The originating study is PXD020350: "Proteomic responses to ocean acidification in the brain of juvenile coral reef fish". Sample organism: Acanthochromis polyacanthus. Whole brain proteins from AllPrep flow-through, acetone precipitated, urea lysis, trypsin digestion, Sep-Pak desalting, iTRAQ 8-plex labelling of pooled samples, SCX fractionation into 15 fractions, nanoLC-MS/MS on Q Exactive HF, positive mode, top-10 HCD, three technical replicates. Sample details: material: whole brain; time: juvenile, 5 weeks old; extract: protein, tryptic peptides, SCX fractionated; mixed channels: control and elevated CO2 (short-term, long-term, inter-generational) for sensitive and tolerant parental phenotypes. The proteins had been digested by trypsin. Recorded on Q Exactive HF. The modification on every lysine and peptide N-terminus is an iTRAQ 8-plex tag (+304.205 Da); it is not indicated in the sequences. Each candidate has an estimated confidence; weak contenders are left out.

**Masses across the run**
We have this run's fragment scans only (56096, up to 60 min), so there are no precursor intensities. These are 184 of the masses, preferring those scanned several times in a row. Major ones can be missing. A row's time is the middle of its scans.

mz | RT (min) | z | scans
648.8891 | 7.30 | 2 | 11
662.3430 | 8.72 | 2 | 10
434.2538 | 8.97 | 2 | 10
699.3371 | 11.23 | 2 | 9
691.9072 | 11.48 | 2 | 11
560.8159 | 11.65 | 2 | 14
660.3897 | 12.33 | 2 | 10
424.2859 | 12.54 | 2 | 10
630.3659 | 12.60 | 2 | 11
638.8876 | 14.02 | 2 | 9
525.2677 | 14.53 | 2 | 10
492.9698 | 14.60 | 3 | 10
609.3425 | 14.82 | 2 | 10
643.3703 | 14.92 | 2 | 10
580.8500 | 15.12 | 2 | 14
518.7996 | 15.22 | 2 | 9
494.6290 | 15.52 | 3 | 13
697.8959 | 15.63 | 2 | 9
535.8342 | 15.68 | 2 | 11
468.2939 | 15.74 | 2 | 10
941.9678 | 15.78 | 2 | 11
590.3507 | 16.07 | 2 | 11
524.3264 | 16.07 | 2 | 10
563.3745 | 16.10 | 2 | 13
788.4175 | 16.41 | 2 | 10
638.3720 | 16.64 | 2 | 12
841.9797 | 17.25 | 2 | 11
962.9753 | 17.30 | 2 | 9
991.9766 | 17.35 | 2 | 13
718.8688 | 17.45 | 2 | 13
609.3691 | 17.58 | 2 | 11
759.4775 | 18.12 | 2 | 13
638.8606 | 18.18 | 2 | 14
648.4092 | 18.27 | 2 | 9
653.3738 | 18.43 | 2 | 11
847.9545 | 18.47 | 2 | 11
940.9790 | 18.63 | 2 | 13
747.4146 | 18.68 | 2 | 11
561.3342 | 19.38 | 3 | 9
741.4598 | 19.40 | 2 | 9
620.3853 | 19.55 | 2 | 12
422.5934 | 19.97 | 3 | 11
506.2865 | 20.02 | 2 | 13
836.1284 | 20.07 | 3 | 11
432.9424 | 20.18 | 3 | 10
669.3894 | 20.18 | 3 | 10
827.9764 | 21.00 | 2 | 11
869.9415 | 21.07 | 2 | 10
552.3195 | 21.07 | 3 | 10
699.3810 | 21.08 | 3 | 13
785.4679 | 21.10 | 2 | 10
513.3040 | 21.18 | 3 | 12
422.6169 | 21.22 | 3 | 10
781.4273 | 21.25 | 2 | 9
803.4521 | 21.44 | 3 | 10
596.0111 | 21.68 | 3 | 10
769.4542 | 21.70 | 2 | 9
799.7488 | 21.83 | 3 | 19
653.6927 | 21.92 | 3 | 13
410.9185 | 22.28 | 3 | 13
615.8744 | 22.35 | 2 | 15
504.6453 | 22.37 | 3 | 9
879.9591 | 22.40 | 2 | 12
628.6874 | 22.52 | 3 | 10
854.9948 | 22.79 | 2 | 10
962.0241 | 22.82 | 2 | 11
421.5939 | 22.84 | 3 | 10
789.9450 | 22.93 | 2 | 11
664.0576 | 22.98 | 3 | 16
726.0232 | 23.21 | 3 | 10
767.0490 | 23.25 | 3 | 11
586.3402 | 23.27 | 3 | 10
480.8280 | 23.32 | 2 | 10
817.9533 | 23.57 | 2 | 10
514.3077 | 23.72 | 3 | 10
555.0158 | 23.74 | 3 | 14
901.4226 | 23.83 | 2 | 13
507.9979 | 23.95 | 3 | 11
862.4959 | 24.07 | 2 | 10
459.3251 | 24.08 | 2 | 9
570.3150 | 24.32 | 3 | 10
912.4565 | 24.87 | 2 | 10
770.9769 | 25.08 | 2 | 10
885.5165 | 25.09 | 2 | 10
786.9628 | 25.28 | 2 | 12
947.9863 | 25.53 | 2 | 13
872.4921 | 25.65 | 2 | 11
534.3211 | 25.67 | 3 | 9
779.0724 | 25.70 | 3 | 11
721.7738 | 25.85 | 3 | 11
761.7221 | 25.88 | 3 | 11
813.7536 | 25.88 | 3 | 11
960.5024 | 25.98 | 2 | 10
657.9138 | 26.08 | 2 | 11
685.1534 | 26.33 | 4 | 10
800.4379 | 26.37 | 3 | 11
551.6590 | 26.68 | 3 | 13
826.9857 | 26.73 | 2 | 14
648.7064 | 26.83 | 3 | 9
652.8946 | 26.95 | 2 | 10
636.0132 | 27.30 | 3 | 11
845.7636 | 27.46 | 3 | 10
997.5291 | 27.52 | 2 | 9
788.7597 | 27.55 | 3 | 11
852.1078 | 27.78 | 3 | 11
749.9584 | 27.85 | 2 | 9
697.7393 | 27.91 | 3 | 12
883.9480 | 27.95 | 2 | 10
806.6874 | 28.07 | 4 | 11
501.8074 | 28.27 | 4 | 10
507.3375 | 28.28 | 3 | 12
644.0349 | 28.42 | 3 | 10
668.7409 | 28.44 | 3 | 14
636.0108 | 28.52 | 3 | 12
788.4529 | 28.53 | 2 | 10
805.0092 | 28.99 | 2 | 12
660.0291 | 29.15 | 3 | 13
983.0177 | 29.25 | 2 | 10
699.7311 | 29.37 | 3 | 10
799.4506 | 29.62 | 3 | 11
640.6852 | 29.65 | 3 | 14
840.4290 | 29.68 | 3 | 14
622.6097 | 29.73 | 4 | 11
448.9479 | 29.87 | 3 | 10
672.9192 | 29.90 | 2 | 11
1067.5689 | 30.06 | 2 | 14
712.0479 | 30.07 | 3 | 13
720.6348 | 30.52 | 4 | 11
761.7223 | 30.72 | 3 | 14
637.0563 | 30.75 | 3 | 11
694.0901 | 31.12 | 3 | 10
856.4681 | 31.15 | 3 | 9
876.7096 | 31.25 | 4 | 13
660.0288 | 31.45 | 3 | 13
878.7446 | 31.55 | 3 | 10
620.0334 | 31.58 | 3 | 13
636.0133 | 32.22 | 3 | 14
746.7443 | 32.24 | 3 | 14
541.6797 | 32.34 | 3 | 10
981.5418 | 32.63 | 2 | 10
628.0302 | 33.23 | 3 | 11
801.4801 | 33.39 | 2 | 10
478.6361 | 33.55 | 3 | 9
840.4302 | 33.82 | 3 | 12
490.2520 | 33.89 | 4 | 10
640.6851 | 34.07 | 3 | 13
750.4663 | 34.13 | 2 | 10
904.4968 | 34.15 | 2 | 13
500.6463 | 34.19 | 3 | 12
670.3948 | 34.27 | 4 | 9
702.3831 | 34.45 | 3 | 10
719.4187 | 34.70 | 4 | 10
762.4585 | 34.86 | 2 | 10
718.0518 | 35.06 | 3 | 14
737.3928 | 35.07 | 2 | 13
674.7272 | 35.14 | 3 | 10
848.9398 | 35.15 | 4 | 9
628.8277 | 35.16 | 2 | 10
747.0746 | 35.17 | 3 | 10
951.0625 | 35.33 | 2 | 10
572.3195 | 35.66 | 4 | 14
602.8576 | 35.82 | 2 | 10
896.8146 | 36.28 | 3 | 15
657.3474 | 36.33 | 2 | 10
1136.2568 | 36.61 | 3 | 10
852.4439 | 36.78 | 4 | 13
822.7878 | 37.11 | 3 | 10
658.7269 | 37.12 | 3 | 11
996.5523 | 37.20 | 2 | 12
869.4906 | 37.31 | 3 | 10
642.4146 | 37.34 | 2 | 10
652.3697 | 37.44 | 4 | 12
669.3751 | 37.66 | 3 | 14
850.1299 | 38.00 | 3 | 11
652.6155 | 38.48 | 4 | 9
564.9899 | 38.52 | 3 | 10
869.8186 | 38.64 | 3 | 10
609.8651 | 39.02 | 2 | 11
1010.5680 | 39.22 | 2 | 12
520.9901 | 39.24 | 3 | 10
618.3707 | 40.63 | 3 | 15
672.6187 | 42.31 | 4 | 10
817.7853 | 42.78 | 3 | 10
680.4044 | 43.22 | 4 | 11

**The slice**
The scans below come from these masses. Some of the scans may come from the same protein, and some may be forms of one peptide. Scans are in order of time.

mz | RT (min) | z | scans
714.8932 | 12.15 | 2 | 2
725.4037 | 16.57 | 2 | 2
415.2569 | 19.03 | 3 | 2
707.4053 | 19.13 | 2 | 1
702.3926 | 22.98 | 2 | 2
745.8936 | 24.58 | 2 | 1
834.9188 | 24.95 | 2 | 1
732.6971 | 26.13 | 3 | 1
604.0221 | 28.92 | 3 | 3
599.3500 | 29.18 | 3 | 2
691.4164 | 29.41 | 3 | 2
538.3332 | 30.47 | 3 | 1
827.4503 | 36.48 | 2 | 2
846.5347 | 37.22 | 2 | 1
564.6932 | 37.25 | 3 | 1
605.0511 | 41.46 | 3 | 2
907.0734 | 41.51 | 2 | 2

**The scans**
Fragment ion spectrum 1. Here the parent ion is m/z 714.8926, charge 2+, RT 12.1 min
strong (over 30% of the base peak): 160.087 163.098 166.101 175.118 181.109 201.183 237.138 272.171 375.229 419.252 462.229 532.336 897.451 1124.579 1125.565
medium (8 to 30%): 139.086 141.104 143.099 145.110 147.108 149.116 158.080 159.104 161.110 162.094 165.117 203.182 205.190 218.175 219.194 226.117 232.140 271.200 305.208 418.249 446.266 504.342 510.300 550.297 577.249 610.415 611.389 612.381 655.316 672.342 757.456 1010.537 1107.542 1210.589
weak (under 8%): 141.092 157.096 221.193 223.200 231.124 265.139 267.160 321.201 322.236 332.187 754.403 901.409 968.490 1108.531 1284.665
Putative peptide: NLPQPQSGQR (confidence 90%)
Protein: a variant or close relative of Plexin-A1 (A0A3Q1G4R9)
Interpreted peaks: y1 at 175.118, b1 at 419.252, a2 at 504.342, b2 at 532.336, b3-H2O at 611.389, y6-NH3 at 655.316, y6 at 672.342, b4 at 757.456, y8 at 897.451, y9 at 1010.537

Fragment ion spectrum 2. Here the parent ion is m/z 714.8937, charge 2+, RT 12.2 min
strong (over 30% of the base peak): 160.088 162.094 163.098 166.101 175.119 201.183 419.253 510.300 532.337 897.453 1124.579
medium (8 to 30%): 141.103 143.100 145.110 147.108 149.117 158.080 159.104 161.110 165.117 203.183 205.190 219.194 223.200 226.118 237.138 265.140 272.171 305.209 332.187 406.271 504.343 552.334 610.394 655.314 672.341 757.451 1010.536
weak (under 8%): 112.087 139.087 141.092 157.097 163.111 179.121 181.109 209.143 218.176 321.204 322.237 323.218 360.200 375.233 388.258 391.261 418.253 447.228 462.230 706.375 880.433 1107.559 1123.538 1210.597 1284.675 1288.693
Same precursor as scan 1 and at about the same time. The peaks in common include scan 1's b1, b2, b4, y1, y6, y8 and y9.
Putative peptide: NLPQPQSGQR (confidence 99%)
Protein: a variant or close relative of Plexin-A1 (A0A3Q1G4R9)
Interpreted peaks: Imm-R-NH3 at 112.087, y1 at 175.119, y3 at 360.200, a1 at 391.261, b1 at 419.253, y4 at 447.228, a2 at 504.343, b2 at 532.337, y6-NH3 at 655.314, y6 at 672.341, prec-NH3++ at 706.375, b4 at 757.451, y8-NH3 at 880.433, y8 at 897.453, y9 at 1010.536

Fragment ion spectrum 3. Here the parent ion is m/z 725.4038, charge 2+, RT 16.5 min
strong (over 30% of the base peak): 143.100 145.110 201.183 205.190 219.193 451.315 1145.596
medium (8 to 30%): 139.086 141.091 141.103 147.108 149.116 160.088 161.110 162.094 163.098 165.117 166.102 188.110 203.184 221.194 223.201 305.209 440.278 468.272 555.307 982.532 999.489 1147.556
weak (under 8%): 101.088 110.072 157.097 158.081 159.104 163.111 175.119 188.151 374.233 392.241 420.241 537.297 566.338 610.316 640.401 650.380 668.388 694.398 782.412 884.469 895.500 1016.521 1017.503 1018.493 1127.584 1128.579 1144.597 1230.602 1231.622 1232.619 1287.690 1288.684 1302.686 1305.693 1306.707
Putative peptide: YSLSEDK (confidence 99%)
Protein: Plexin-A1 (A0A3Q1G4R9)
Interpreted peaks: intact tag at 305.209, a1 at 440.278, y1 at 451.315, b1 at 468.272, b2-H2O at 537.297, b2 at 555.307, y2 at 566.338, a3 at 640.401, b3-H2O at 650.380, b3 at 668.388, y4 at 782.412, b5 at 884.469, y5 at 895.500, y6 at 982.532, b6 at 999.489

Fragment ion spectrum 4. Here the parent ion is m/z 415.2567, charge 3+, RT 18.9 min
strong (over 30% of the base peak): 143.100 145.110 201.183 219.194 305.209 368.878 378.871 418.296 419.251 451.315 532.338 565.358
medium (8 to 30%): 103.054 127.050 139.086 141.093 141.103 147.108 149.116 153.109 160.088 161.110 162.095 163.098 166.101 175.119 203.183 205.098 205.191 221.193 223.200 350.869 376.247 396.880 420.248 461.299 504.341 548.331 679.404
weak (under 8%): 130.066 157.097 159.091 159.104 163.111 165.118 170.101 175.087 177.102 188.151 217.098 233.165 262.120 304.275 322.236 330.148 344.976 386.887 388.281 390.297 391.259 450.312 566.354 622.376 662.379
Putative peptide: IFGGGGK (confidence 70%); LFGGGGK (confidence 25%)
These differ only by I and L, which have the same mass.
Protein: a variant or close relative of Plexin-A1 (A0A3Q1G4R9)
Interpreted peaks under the best match: intact tag at 305.209, a1 at 390.297, b1 at 418.296, y1 at 451.315, y3-NH3 at 548.331, b2 at 565.358, b3 at 622.376, y5-NH3 at 662.379, b4 at 679.404

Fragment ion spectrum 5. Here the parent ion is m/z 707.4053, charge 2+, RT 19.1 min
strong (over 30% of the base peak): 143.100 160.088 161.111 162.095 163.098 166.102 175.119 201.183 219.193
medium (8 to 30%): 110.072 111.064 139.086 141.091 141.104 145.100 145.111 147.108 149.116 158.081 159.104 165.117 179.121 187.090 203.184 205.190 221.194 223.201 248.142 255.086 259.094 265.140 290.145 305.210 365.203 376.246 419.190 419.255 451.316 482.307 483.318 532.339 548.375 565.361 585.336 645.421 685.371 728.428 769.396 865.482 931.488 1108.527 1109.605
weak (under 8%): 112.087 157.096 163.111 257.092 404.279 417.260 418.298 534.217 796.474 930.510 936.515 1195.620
Putative peptide: NLIPAAPGNSR (confidence 35%)
Protein: a variant or close relative of Plexin-A1 (A0A3Q1G4R9), if the peptide is right
Interpreted peaks: Imm-R-NH3 at 112.087, y1 at 175.119, intact tag at 305.210, b1 at 419.255, b2 at 532.339, b3 at 645.421, y8 at 769.396

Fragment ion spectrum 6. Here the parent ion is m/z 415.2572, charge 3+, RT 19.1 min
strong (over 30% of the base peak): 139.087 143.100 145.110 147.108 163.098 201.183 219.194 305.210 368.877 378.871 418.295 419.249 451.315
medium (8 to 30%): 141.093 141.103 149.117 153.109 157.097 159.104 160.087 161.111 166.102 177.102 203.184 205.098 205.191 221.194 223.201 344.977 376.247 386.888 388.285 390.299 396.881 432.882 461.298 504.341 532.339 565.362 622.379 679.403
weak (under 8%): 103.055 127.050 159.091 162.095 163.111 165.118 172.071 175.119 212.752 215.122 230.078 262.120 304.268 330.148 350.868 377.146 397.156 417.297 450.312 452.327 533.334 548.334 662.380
Putative peptide: IFGGGGK (confidence 75%); LFGGGGK (confidence 25%)
These differ only by I and L, which have the same mass.
Protein: a variant or close relative of Plexin-A1 (A0A3Q1G4R9)
Interpreted peaks under the best match: intact tag at 305.210, a1 at 390.299, b1 at 418.295, y1 at 451.315, y3-NH3 at 548.334, b2 at 565.362, b3 at 622.379, y5-NH3 at 662.380, b4 at 679.403

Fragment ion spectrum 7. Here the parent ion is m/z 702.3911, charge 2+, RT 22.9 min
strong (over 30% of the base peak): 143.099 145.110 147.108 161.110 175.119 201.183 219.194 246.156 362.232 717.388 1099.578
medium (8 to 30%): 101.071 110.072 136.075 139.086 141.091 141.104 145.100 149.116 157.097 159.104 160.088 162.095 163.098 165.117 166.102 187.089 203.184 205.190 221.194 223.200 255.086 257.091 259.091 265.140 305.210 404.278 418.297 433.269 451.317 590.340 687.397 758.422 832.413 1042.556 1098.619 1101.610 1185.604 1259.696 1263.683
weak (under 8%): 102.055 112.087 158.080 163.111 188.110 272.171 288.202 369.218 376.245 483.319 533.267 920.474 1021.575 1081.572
Putative peptide: GPIDAITGEAR (confidence 99%)
Protein: Plexin-A1 (A0A3Q1G4R9)
Interpreted peaks: Imm-E at 102.055, Imm-R-NH3 at 112.087, y1 at 175.119, y2 at 246.156, intact tag at 305.210, b1 at 362.232, y5 at 533.267, b4 at 687.397, y7 at 717.388, y8 at 832.413, y10 at 1042.556

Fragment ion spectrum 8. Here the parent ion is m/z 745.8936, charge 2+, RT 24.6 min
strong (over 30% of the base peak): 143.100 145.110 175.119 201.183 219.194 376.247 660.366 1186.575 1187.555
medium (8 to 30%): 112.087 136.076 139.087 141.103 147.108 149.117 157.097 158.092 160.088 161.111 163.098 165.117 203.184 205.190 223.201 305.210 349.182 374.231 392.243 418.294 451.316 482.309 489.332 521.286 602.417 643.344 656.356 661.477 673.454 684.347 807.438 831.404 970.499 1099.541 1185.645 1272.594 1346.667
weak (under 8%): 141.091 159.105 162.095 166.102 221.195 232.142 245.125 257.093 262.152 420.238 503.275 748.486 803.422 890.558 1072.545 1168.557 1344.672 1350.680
Putative peptide: SEYFPTLSSR (confidence 99%)
Protein: Plexin-A1 (A0A3Q1G4R9)
Interpreted peaks: Imm-R-NH3 at 112.087, Imm-Y at 136.076, y1-NH3 at 158.092, y1 at 175.119, y2-NH3 at 245.125, y2 at 262.152, intact tag at 305.210, y3 at 349.182, b1 at 392.243, b2-H2O at 503.275, b2 at 521.286, y6-NH3 at 643.344, a3 at 656.356, y6 at 660.366, b3 at 684.347, y7 at 807.438, y8 at 970.499, y9 at 1099.541

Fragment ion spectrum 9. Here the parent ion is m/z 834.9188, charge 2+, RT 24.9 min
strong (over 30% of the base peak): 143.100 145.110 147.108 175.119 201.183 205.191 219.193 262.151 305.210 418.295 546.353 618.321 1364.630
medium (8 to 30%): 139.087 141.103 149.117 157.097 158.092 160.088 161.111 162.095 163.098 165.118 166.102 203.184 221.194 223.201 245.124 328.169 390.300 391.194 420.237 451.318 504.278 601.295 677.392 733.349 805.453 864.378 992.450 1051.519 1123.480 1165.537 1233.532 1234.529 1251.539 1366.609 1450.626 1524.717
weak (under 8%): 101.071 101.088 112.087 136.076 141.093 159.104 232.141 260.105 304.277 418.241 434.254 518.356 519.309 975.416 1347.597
Putative peptide: LQMQMDNLESR (confidence 99%)
Protein: a variant or close relative of Plexin-A1 (A0A3Q1G4R9)
Interpreted peaks: Imm-Q at 101.071, Imm-R-NH3 at 112.087, y1-NH3 at 158.092, y1 at 175.119, y2-NH3 at 245.124, internal-QM at 260.105, y2 at 262.151, intact tag at 305.210, a1 at 390.300, y3 at 391.194, b1 at 418.295, y4 at 504.278, a2 at 518.356, b2 at 546.353, y5-NH3 at 601.295, y5 at 618.321, b3 at 677.392, y6 at 733.349, b4 at 805.453, y7 at 864.378, y8-NH3 at 975.416, y8 at 992.450, b6 at 1051.519, y9 at 1123.480, y10-H2O at 1233.532, y10-NH3 at 1234.529, y10 at 1251.539

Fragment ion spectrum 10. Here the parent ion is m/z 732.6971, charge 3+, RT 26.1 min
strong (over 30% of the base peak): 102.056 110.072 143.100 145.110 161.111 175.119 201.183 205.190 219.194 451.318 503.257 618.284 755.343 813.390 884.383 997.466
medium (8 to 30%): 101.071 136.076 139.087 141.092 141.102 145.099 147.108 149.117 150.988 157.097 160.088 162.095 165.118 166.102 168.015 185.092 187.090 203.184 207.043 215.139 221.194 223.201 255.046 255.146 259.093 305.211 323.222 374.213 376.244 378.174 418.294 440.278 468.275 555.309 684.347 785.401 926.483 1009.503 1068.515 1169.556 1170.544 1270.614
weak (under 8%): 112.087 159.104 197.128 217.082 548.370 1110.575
Putative peptide: YSEEITTALEHDEQAR (confidence 99%)
Protein: a variant or close relative of Plexin-A1 (A0A3Q1G4R9)
Interpreted peaks: Imm-Q at 101.071, Imm-E at 102.056, Imm-H at 110.072, Imm-R-NH3 at 112.087, Imm-Y at 136.076, y1 at 175.119, internal-IT-H2O at 197.128, internal-IT at 215.139, internal-SE at 217.082, internal-EE at 259.093, intact tag at 305.211, y3 at 374.213, y6++ at 378.174, a1 at 440.278, b1 at 468.275, y4 at 503.257, b2 at 555.309, y5 at 618.284, b3 at 684.347, y6 at 755.343, a4 at 785.401, b4 at 813.390, y7 at 884.383, b5 at 926.483, y8 at 997.466, b6-H2O at 1009.503, y9 at 1068.515, b7-H2O at 1110.575, y10 at 1169.556, y11 at 1270.614

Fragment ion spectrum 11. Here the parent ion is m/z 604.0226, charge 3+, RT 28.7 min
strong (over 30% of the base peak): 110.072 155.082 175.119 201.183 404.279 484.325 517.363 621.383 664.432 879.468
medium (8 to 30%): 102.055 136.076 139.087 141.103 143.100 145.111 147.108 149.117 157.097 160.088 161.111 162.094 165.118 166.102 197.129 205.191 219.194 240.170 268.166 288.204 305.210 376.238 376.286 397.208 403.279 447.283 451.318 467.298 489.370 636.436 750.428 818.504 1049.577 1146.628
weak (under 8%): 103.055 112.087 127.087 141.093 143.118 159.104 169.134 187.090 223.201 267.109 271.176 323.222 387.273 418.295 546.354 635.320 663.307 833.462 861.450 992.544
Putative peptide: VLFPGIEEHPVLR (confidence 99%)
Protein: a variant or close relative of Plexin-A1 (A0A3Q1G4R9)
Interpreted peaks: Imm-E at 102.055, Imm-H at 110.072, Imm-R-NH3 at 112.087, internal-PG-CO at 127.087, internal-PG at 155.082, internal-PV-CO at 169.134, y1 at 175.119, internal-PV at 197.129, internal-EH at 267.109, internal-PGI at 268.166, y2-NH3 at 271.176, y2 at 288.204, intact tag at 305.210, a1 at 376.286, y3 at 387.273, internal-PGIE at 397.208, b1 at 404.279, y4-NH3 at 467.298, y4 at 484.325, a2 at 489.370, b2 at 517.363, y5 at 621.383, a3 at 636.436, internal-PGIEEH at 663.307, b3 at 664.432, y6 at 750.428, b5 at 818.504, y7-H2O at 861.450, y7 at 879.468, y8 at 992.544, y9 at 1049.577, y10 at 1146.628

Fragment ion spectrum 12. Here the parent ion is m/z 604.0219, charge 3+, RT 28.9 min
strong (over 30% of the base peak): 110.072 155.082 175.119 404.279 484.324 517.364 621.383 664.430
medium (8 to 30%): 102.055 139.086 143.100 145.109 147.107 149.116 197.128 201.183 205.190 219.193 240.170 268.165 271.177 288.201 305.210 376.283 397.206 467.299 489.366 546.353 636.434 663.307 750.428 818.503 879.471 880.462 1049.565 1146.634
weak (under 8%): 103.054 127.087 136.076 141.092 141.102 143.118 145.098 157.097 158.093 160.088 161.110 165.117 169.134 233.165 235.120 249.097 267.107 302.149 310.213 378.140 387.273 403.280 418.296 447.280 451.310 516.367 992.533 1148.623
The same precursor as scan 11 and at about the same time. Shared peaks include scan 11's y3, y4, y5, y6, y7, y8, y9 and y10.
Putative peptide: VLFPGIEEHPVLR (confidence 99%)
Protein: a variant or close relative of Plexin-A1 (A0A3Q1G4R9)
Interpreted peaks: Imm-E at 102.055, Imm-H at 110.072, internal-PG-CO at 127.087, internal-PG at 155.082, y1-NH3 at 158.093, internal-PV-CO at 169.134, y1 at 175.119, internal-PV at 197.128, internal-HP at 235.120, internal-EH-H2O at 249.097, internal-EH at 267.107, internal-PGI at 268.165, y2-NH3 at 271.177, y2 at 288.201, internal-FPG at 302.149, intact tag at 305.210, internal-PVL at 310.213, a1 at 376.283, y3 at 387.273, internal-PGIE at 397.206, b1 at 404.279, y4-NH3 at 467.299, y4 at 484.324, a2 at 489.366, b2 at 517.364, y5 at 621.383, a3 at 636.434, internal-PGIEEH at 663.307, b3 at 664.430, y6 at 750.428, b5 at 818.503, y7 at 879.471, y8 at 992.533, y9 at 1049.565, y10 at 1146.634

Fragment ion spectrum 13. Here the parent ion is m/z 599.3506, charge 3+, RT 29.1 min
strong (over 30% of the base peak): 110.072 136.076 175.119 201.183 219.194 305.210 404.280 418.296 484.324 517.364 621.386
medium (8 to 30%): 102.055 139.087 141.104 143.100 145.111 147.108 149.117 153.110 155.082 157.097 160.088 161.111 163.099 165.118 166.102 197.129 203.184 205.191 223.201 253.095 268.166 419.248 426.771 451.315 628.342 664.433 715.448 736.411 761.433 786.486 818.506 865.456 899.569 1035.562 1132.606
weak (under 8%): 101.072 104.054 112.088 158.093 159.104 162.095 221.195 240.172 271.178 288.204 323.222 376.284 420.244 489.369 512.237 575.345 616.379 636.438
Putative peptide: VLFPGIEDHPVLR (confidence 99%)
Protein: a variant or close relative of Plexin-A1 (A0A3Q1G4R9)
Interpreted peaks: Imm-E at 102.055, Imm-H at 110.072, Imm-R-NH3 at 112.088, internal-PG at 155.082, y1-NH3 at 158.093, y1 at 175.119, internal-PV at 197.129, internal-DH at 253.095, internal-PGI at 268.166, y2-NH3 at 271.178, y2 at 288.204, intact tag at 305.210, a1 at 376.284, b1 at 404.280, y4 at 484.324, a2 at 489.369, internal-PGIED at 512.237, b2 at 517.364, y5 at 621.386, a3 at 636.438, b3 at 664.433, y6 at 736.411, b5 at 818.506, y7 at 865.456, y9 at 1035.562, y10 at 1132.606

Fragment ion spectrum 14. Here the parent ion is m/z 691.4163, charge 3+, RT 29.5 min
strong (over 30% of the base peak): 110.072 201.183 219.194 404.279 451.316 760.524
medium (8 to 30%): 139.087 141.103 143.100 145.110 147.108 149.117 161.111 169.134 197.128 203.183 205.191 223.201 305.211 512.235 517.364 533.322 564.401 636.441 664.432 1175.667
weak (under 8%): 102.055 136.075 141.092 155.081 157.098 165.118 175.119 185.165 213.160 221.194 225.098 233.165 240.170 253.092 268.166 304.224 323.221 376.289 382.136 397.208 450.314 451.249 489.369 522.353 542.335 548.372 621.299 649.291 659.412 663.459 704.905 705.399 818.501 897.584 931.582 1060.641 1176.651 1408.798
Putative peptide: VLFPGIEDHPVLK (confidence 99%)
Protein: Plexin-A1 (A0A3Q1G4R9)
Interpreted peaks: Imm-E at 102.055, Imm-H at 110.072, internal-PG at 155.081, internal-PV-CO at 169.134, internal-VL-CO at 185.165, internal-PV at 197.128, internal-VL at 213.160, internal-DH-CO at 225.098, internal-DH at 253.092, internal-PGI at 268.166, intact tag at 305.211, a1 at 376.289, internal-EDH at 382.136, internal-PGIE at 397.208, b1 at 404.279, y1 at 451.316, a2 at 489.369, internal-PGIED at 512.235, b2 at 517.364, y2 at 564.401, a3 at 636.441, internal-PGIEDH at 649.291, y3 at 663.459, b3 at 664.432, y10++ at 704.905, b10++ at 705.399, y4 at 760.524, b5 at 818.501, y5 at 897.584, b6 at 931.582, b7 at 1060.641, b8 at 1175.667, y10 at 1408.798

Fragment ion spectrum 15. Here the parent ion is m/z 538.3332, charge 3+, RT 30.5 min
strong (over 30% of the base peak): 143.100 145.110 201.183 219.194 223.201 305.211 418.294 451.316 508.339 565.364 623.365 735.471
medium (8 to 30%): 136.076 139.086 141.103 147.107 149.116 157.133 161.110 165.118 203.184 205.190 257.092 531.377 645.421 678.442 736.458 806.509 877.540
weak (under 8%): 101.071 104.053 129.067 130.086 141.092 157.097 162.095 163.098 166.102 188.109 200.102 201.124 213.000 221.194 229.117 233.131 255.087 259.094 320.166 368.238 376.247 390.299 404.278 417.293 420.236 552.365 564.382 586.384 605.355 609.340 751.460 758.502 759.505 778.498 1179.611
Putative peptide: LFIGAAIDGK (confidence 99%)
Protein: a variant or close relative of Plexin-A1 (A0A3Q1G4R9)
Interpreted peaks: internal-GAA at 200.102, intact tag at 305.211, a1 at 390.299, b1 at 418.294, y1 at 451.316, y2 at 508.339, b2 at 565.364, y3-H2O at 605.355, y3 at 623.365, b3 at 678.442, b4 at 735.471, y4 at 736.458, b5 at 806.509, b6 at 877.540

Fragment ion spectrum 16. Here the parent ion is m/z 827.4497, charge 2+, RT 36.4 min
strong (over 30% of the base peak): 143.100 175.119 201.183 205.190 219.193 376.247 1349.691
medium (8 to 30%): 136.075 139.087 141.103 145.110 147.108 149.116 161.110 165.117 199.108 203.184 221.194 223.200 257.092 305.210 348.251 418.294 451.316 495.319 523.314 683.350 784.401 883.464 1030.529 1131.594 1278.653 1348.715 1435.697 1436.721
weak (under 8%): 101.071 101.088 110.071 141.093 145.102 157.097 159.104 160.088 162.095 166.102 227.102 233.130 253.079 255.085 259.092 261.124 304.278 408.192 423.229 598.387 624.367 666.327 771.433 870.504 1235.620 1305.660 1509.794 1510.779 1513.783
Putative peptide: AFTFVTPYFTR (confidence 99%)
Protein: Plexin-A1 (A0A3Q1G4R9)
Interpreted peaks: Imm-Y at 136.075, y1 at 175.119, intact tag at 305.210, a1 at 348.251, b1 at 376.247, internal-PYF at 408.192, y3 at 423.229, a2 at 495.319, b2 at 523.314, b3 at 624.367, y5-NH3 at 666.327, y5 at 683.350, b4 at 771.433, y6 at 784.401, b5 at 870.504, y7 at 883.464, y8 at 1030.529, y9 at 1131.594, y10 at 1278.653

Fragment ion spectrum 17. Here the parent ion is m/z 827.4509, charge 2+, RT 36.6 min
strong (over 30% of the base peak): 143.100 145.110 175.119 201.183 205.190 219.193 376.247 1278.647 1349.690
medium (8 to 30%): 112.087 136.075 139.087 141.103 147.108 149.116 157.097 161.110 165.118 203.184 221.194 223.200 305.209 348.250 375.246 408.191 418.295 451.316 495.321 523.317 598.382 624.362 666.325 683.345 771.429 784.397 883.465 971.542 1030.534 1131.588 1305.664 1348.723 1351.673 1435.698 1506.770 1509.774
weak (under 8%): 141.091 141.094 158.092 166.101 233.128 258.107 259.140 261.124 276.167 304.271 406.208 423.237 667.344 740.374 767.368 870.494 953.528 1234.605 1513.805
The same precursor as scan 16 and at about the same time. The peaks in common include that scan's y1, y3, y5, y6, y7, y8, y9 and y10.
Putative peptide: AFTFVTPYFTR (confidence 99%)
Protein: Plexin-A1 (A0A3Q1G4R9)
Interpreted peaks: Imm-R-NH3 at 112.087, Imm-Y at 136.075, y1-NH3 at 158.092, y1 at 175.119, y2-NH3 at 259.140, y2 at 276.167, a1 at 348.250, b1 at 376.247, y3-NH3 at 406.208, internal-PYF at 408.191, y3 at 423.237, a2 at 495.321, b2 at 523.317, b3 at 624.362, y5-NH3 at 666.325, y5 at 683.345, y6-NH3 at 767.368, b4 at 771.429, y6 at 784.397, b5 at 870.494, y7 at 883.465, b6-H2O at 953.528, b6 at 971.542, y8 at 1030.534, y9 at 1131.588, y10 at 1278.647

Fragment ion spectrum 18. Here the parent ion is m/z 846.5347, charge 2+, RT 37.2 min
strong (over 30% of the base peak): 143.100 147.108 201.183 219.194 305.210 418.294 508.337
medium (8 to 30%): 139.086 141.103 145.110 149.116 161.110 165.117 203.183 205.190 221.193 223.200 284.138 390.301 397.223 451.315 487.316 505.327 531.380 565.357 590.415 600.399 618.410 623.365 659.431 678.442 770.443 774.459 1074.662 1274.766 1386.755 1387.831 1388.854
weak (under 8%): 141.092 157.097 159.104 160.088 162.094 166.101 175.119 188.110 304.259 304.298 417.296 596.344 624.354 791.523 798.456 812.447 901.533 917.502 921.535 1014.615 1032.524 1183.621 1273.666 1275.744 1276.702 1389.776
Putative peptide: LSLPWLLNK (confidence 99%)
Protein: Plexin-A1 (A0A3Q1G4R9)
Interpreted peaks: intact tag at 305.210, a1 at 390.301, internal-LPW at 397.223, b1 at 418.294, y1 at 451.315, b2-H2O at 487.316, b2 at 505.327, y2 at 565.357, a3 at 590.415, b3-H2O at 600.399, b3 at 618.410, y3 at 678.442, y4 at 791.523, b5 at 901.533, b6 at 1014.615, y6 at 1074.662, y8 at 1274.766

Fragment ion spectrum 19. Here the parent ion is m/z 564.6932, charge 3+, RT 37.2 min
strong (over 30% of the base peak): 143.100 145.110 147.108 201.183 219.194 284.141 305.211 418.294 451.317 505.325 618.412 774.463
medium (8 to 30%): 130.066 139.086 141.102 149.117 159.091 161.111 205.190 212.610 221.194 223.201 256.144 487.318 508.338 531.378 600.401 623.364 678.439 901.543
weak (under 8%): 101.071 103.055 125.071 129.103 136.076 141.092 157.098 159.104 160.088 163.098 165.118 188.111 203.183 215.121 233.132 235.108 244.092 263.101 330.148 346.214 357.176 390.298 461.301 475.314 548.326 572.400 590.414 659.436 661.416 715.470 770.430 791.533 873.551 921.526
Same neutral mass as scan 18, in a different charge state and at about the same time. Shared peaks include scan 18's b1, b2, b3, b5, y1, y3 and y4.
Putative peptide: LSLPWLLNK (confidence 99%)
Protein: Plexin-A1 (A0A3Q1G4R9)
Interpreted peaks: Imm-W at 159.091, intact tag at 305.211, a1 at 390.298, b1 at 418.294, y1 at 451.317, b2-H2O at 487.318, b2 at 505.325, y2-NH3 at 548.326, a3 at 590.414, b3-H2O at 600.401, b3 at 618.412, y3-NH3 at 661.416, y3 at 678.439, b4 at 715.470, y4 at 791.533, a5 at 873.551, b5 at 901.543

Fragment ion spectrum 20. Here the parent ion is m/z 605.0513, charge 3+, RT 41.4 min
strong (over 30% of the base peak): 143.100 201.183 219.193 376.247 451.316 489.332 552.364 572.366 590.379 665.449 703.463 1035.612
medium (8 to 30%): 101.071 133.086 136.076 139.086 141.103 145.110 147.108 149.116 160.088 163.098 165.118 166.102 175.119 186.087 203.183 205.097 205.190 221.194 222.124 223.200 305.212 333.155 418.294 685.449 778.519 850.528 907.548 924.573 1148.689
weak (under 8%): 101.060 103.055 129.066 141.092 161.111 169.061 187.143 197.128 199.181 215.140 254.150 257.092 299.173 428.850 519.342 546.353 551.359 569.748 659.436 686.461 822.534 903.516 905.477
Putative peptide: ALTLFGQLLTK (confidence 99%)
Protein: Plexin-A1 (A0A3Q1G4R9)
Interpreted peaks: Imm-Q at 101.071, internal-GQ at 186.087, internal-FG at 205.097, internal-GQL at 299.173, intact tag at 305.212, internal-FGQ at 333.155, b1 at 376.247, y1 at 451.316, b2 at 489.332, y2 at 552.364, b3-H2O at 572.366, b3 at 590.379, y3 at 665.449, b4-H2O at 685.449, b4 at 703.463, a5 at 822.534, b5 at 850.528, b6 at 907.548, b7 at 1035.612, b8 at 1148.689

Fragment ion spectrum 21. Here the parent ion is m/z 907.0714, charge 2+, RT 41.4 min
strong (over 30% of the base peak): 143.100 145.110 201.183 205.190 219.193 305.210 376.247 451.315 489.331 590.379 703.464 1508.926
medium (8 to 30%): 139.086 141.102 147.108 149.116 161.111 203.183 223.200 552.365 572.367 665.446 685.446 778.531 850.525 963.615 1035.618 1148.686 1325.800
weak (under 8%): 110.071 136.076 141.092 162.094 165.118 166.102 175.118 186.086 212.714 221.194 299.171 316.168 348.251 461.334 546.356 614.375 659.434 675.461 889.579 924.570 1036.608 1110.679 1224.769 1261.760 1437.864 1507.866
Same neutral mass as scan 20, at another charge and at about the same time. Shared peaks include scan 20's b3, b4, b5, b7, b8, y1, y2 and y3.
Putative peptide: ALTLFGQLLTK (confidence 99%)
Protein: Plexin-A1 (A0A3Q1G4R9)
Interpreted peaks: internal-GQ at 186.086, internal-GQL at 299.171, intact tag at 305.210, a1 at 348.251, b1 at 376.247, y1 at 451.315, a2 at 461.334, b2 at 489.331, y2 at 552.365, b3-H2O at 572.367, b3 at 590.379, y3 at 665.446, b4-H2O at 685.446, b4 at 703.464, y4 at 778.531, b5 at 850.525, y6 at 963.615, b7 at 1035.618, y7 at 1110.679, b8 at 1148.686, b9 at 1261.760

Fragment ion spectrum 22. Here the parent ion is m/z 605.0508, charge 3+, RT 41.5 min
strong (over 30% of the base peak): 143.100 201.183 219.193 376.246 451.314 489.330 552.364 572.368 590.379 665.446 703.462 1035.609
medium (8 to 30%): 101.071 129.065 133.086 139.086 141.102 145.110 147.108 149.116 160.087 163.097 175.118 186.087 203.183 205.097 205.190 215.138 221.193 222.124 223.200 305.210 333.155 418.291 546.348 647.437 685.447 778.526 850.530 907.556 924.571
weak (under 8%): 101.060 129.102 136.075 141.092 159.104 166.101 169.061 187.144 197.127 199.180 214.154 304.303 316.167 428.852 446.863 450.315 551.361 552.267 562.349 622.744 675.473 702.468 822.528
Same precursor as scan 20 and at about the same time. The peaks in common include scan 20's b3, b4, b5, b6, b7, y1, y2 and y3.
Putative peptide: ALTLFGQLLTK (confidence 99%)
Protein: Plexin-A1 (A0A3Q1G4R9)
Interpreted peaks: Imm-Q at 101.071, internal-GQ at 186.087, internal-LT-CO at 187.144, internal-LT-H2O at 197.127, internal-FG at 205.097, internal-LT at 215.138, intact tag at 305.210, internal-FGQ at 333.155, b1 at 376.246, y1 at 451.314, b2 at 489.330, y2 at 552.364, b3-H2O at 572.368, b3 at 590.379, y3-H2O at 647.437, y3 at 665.446, b4-H2O at 685.447, b4 at 703.462, y4 at 778.526, b5 at 850.530, b6 at 907.556, b7 at 1035.609

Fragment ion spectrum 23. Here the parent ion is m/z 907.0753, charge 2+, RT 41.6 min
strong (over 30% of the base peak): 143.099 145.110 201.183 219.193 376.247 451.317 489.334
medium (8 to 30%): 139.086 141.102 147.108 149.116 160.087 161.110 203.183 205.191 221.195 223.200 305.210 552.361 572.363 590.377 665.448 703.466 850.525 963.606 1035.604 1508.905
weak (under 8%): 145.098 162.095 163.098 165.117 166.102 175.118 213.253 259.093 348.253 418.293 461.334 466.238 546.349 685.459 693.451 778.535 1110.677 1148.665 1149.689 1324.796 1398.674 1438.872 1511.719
The same neutral mass as scan 20, in a different charge state and at about the same time. Recurring here: that scan's b2, b3, b4, b5, b7, y1, y2 and y3.
Putative peptide: ALTLFGQLLTK (confidence 99%)
Protein: Plexin-A1 (A0A3Q1G4R9)
Interpreted peaks: intact tag at 305.210, a1 at 348.253, b1 at 376.247, y1 at 451.317, a2 at 461.334, b2 at 489.334, y2 at 552.361, b3-H2O at 572.363, b3 at 590.377, y3 at 665.448, b4-H2O at 685.459, b4 at 703.466, y4 at 778.535, b5 at 850.525, y6 at 963.606, b7 at 1035.604, y7 at 1110.677, y9 at 1324.796

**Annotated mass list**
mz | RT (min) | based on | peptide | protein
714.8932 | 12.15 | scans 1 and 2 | NLPQPQSGQR | a variant or close relative of Plexin-A1 (A0A3Q1G4R9)
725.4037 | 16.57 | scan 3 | YSLSEDK | Plexin-A1 (A0A3Q1G4R9)
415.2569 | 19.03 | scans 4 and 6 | IFGGGGK (I or L uncertain) | a variant or close relative of Plexin-A1 (A0A3Q1G4R9)
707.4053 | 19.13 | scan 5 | NLIPAAPGNSR (only a guess) | a variant or close relative of Plexin-A1 (A0A3Q1G4R9), if the peptide is right
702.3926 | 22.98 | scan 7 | GPIDAITGEAR | Plexin-A1 (A0A3Q1G4R9)
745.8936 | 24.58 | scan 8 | SEYFPTLSSR | Plexin-A1 (A0A3Q1G4R9)
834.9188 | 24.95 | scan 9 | LQMQMDNLESR | a variant or close relative of Plexin-A1 (A0A3Q1G4R9)
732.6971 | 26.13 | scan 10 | YSEEITTALEHDEQAR | a variant or close relative of Plexin-A1 (A0A3Q1G4R9)
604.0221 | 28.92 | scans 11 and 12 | VLFPGIEEHPVLR | a variant or close relative of Plexin-A1 (A0A3Q1G4R9)
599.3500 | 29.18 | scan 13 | VLFPGIEDHPVLR | a variant or close relative of Plexin-A1 (A0A3Q1G4R9)
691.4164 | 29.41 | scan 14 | VLFPGIEDHPVLK | Plexin-A1 (A0A3Q1G4R9)
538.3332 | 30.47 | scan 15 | LFIGAAIDGK | a variant or close relative of Plexin-A1 (A0A3Q1G4R9)
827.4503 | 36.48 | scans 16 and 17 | AFTFVTPYFTR | Plexin-A1 (A0A3Q1G4R9)
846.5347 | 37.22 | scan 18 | LSLPWLLNK | Plexin-A1 (A0A3Q1G4R9)
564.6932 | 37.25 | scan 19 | LSLPWLLNK | Plexin-A1 (A0A3Q1G4R9)
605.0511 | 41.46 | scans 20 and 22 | ALTLFGQLLTK | Plexin-A1 (A0A3Q1G4R9)
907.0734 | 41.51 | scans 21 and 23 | ALTLFGQLLTK | Plexin-A1 (A0A3Q1G4R9)

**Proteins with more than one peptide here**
- Scans 1, 2, 3, 4, 6, 7, 8, 9, 10, 11, 12, 13, 14, 15, 16, 17, 18, 19, 20, 21, 22 and 23: 14 peptides of Plexin-A1 (A0A3Q1G4R9) or of its close relatives. Scan 5 may belong here too.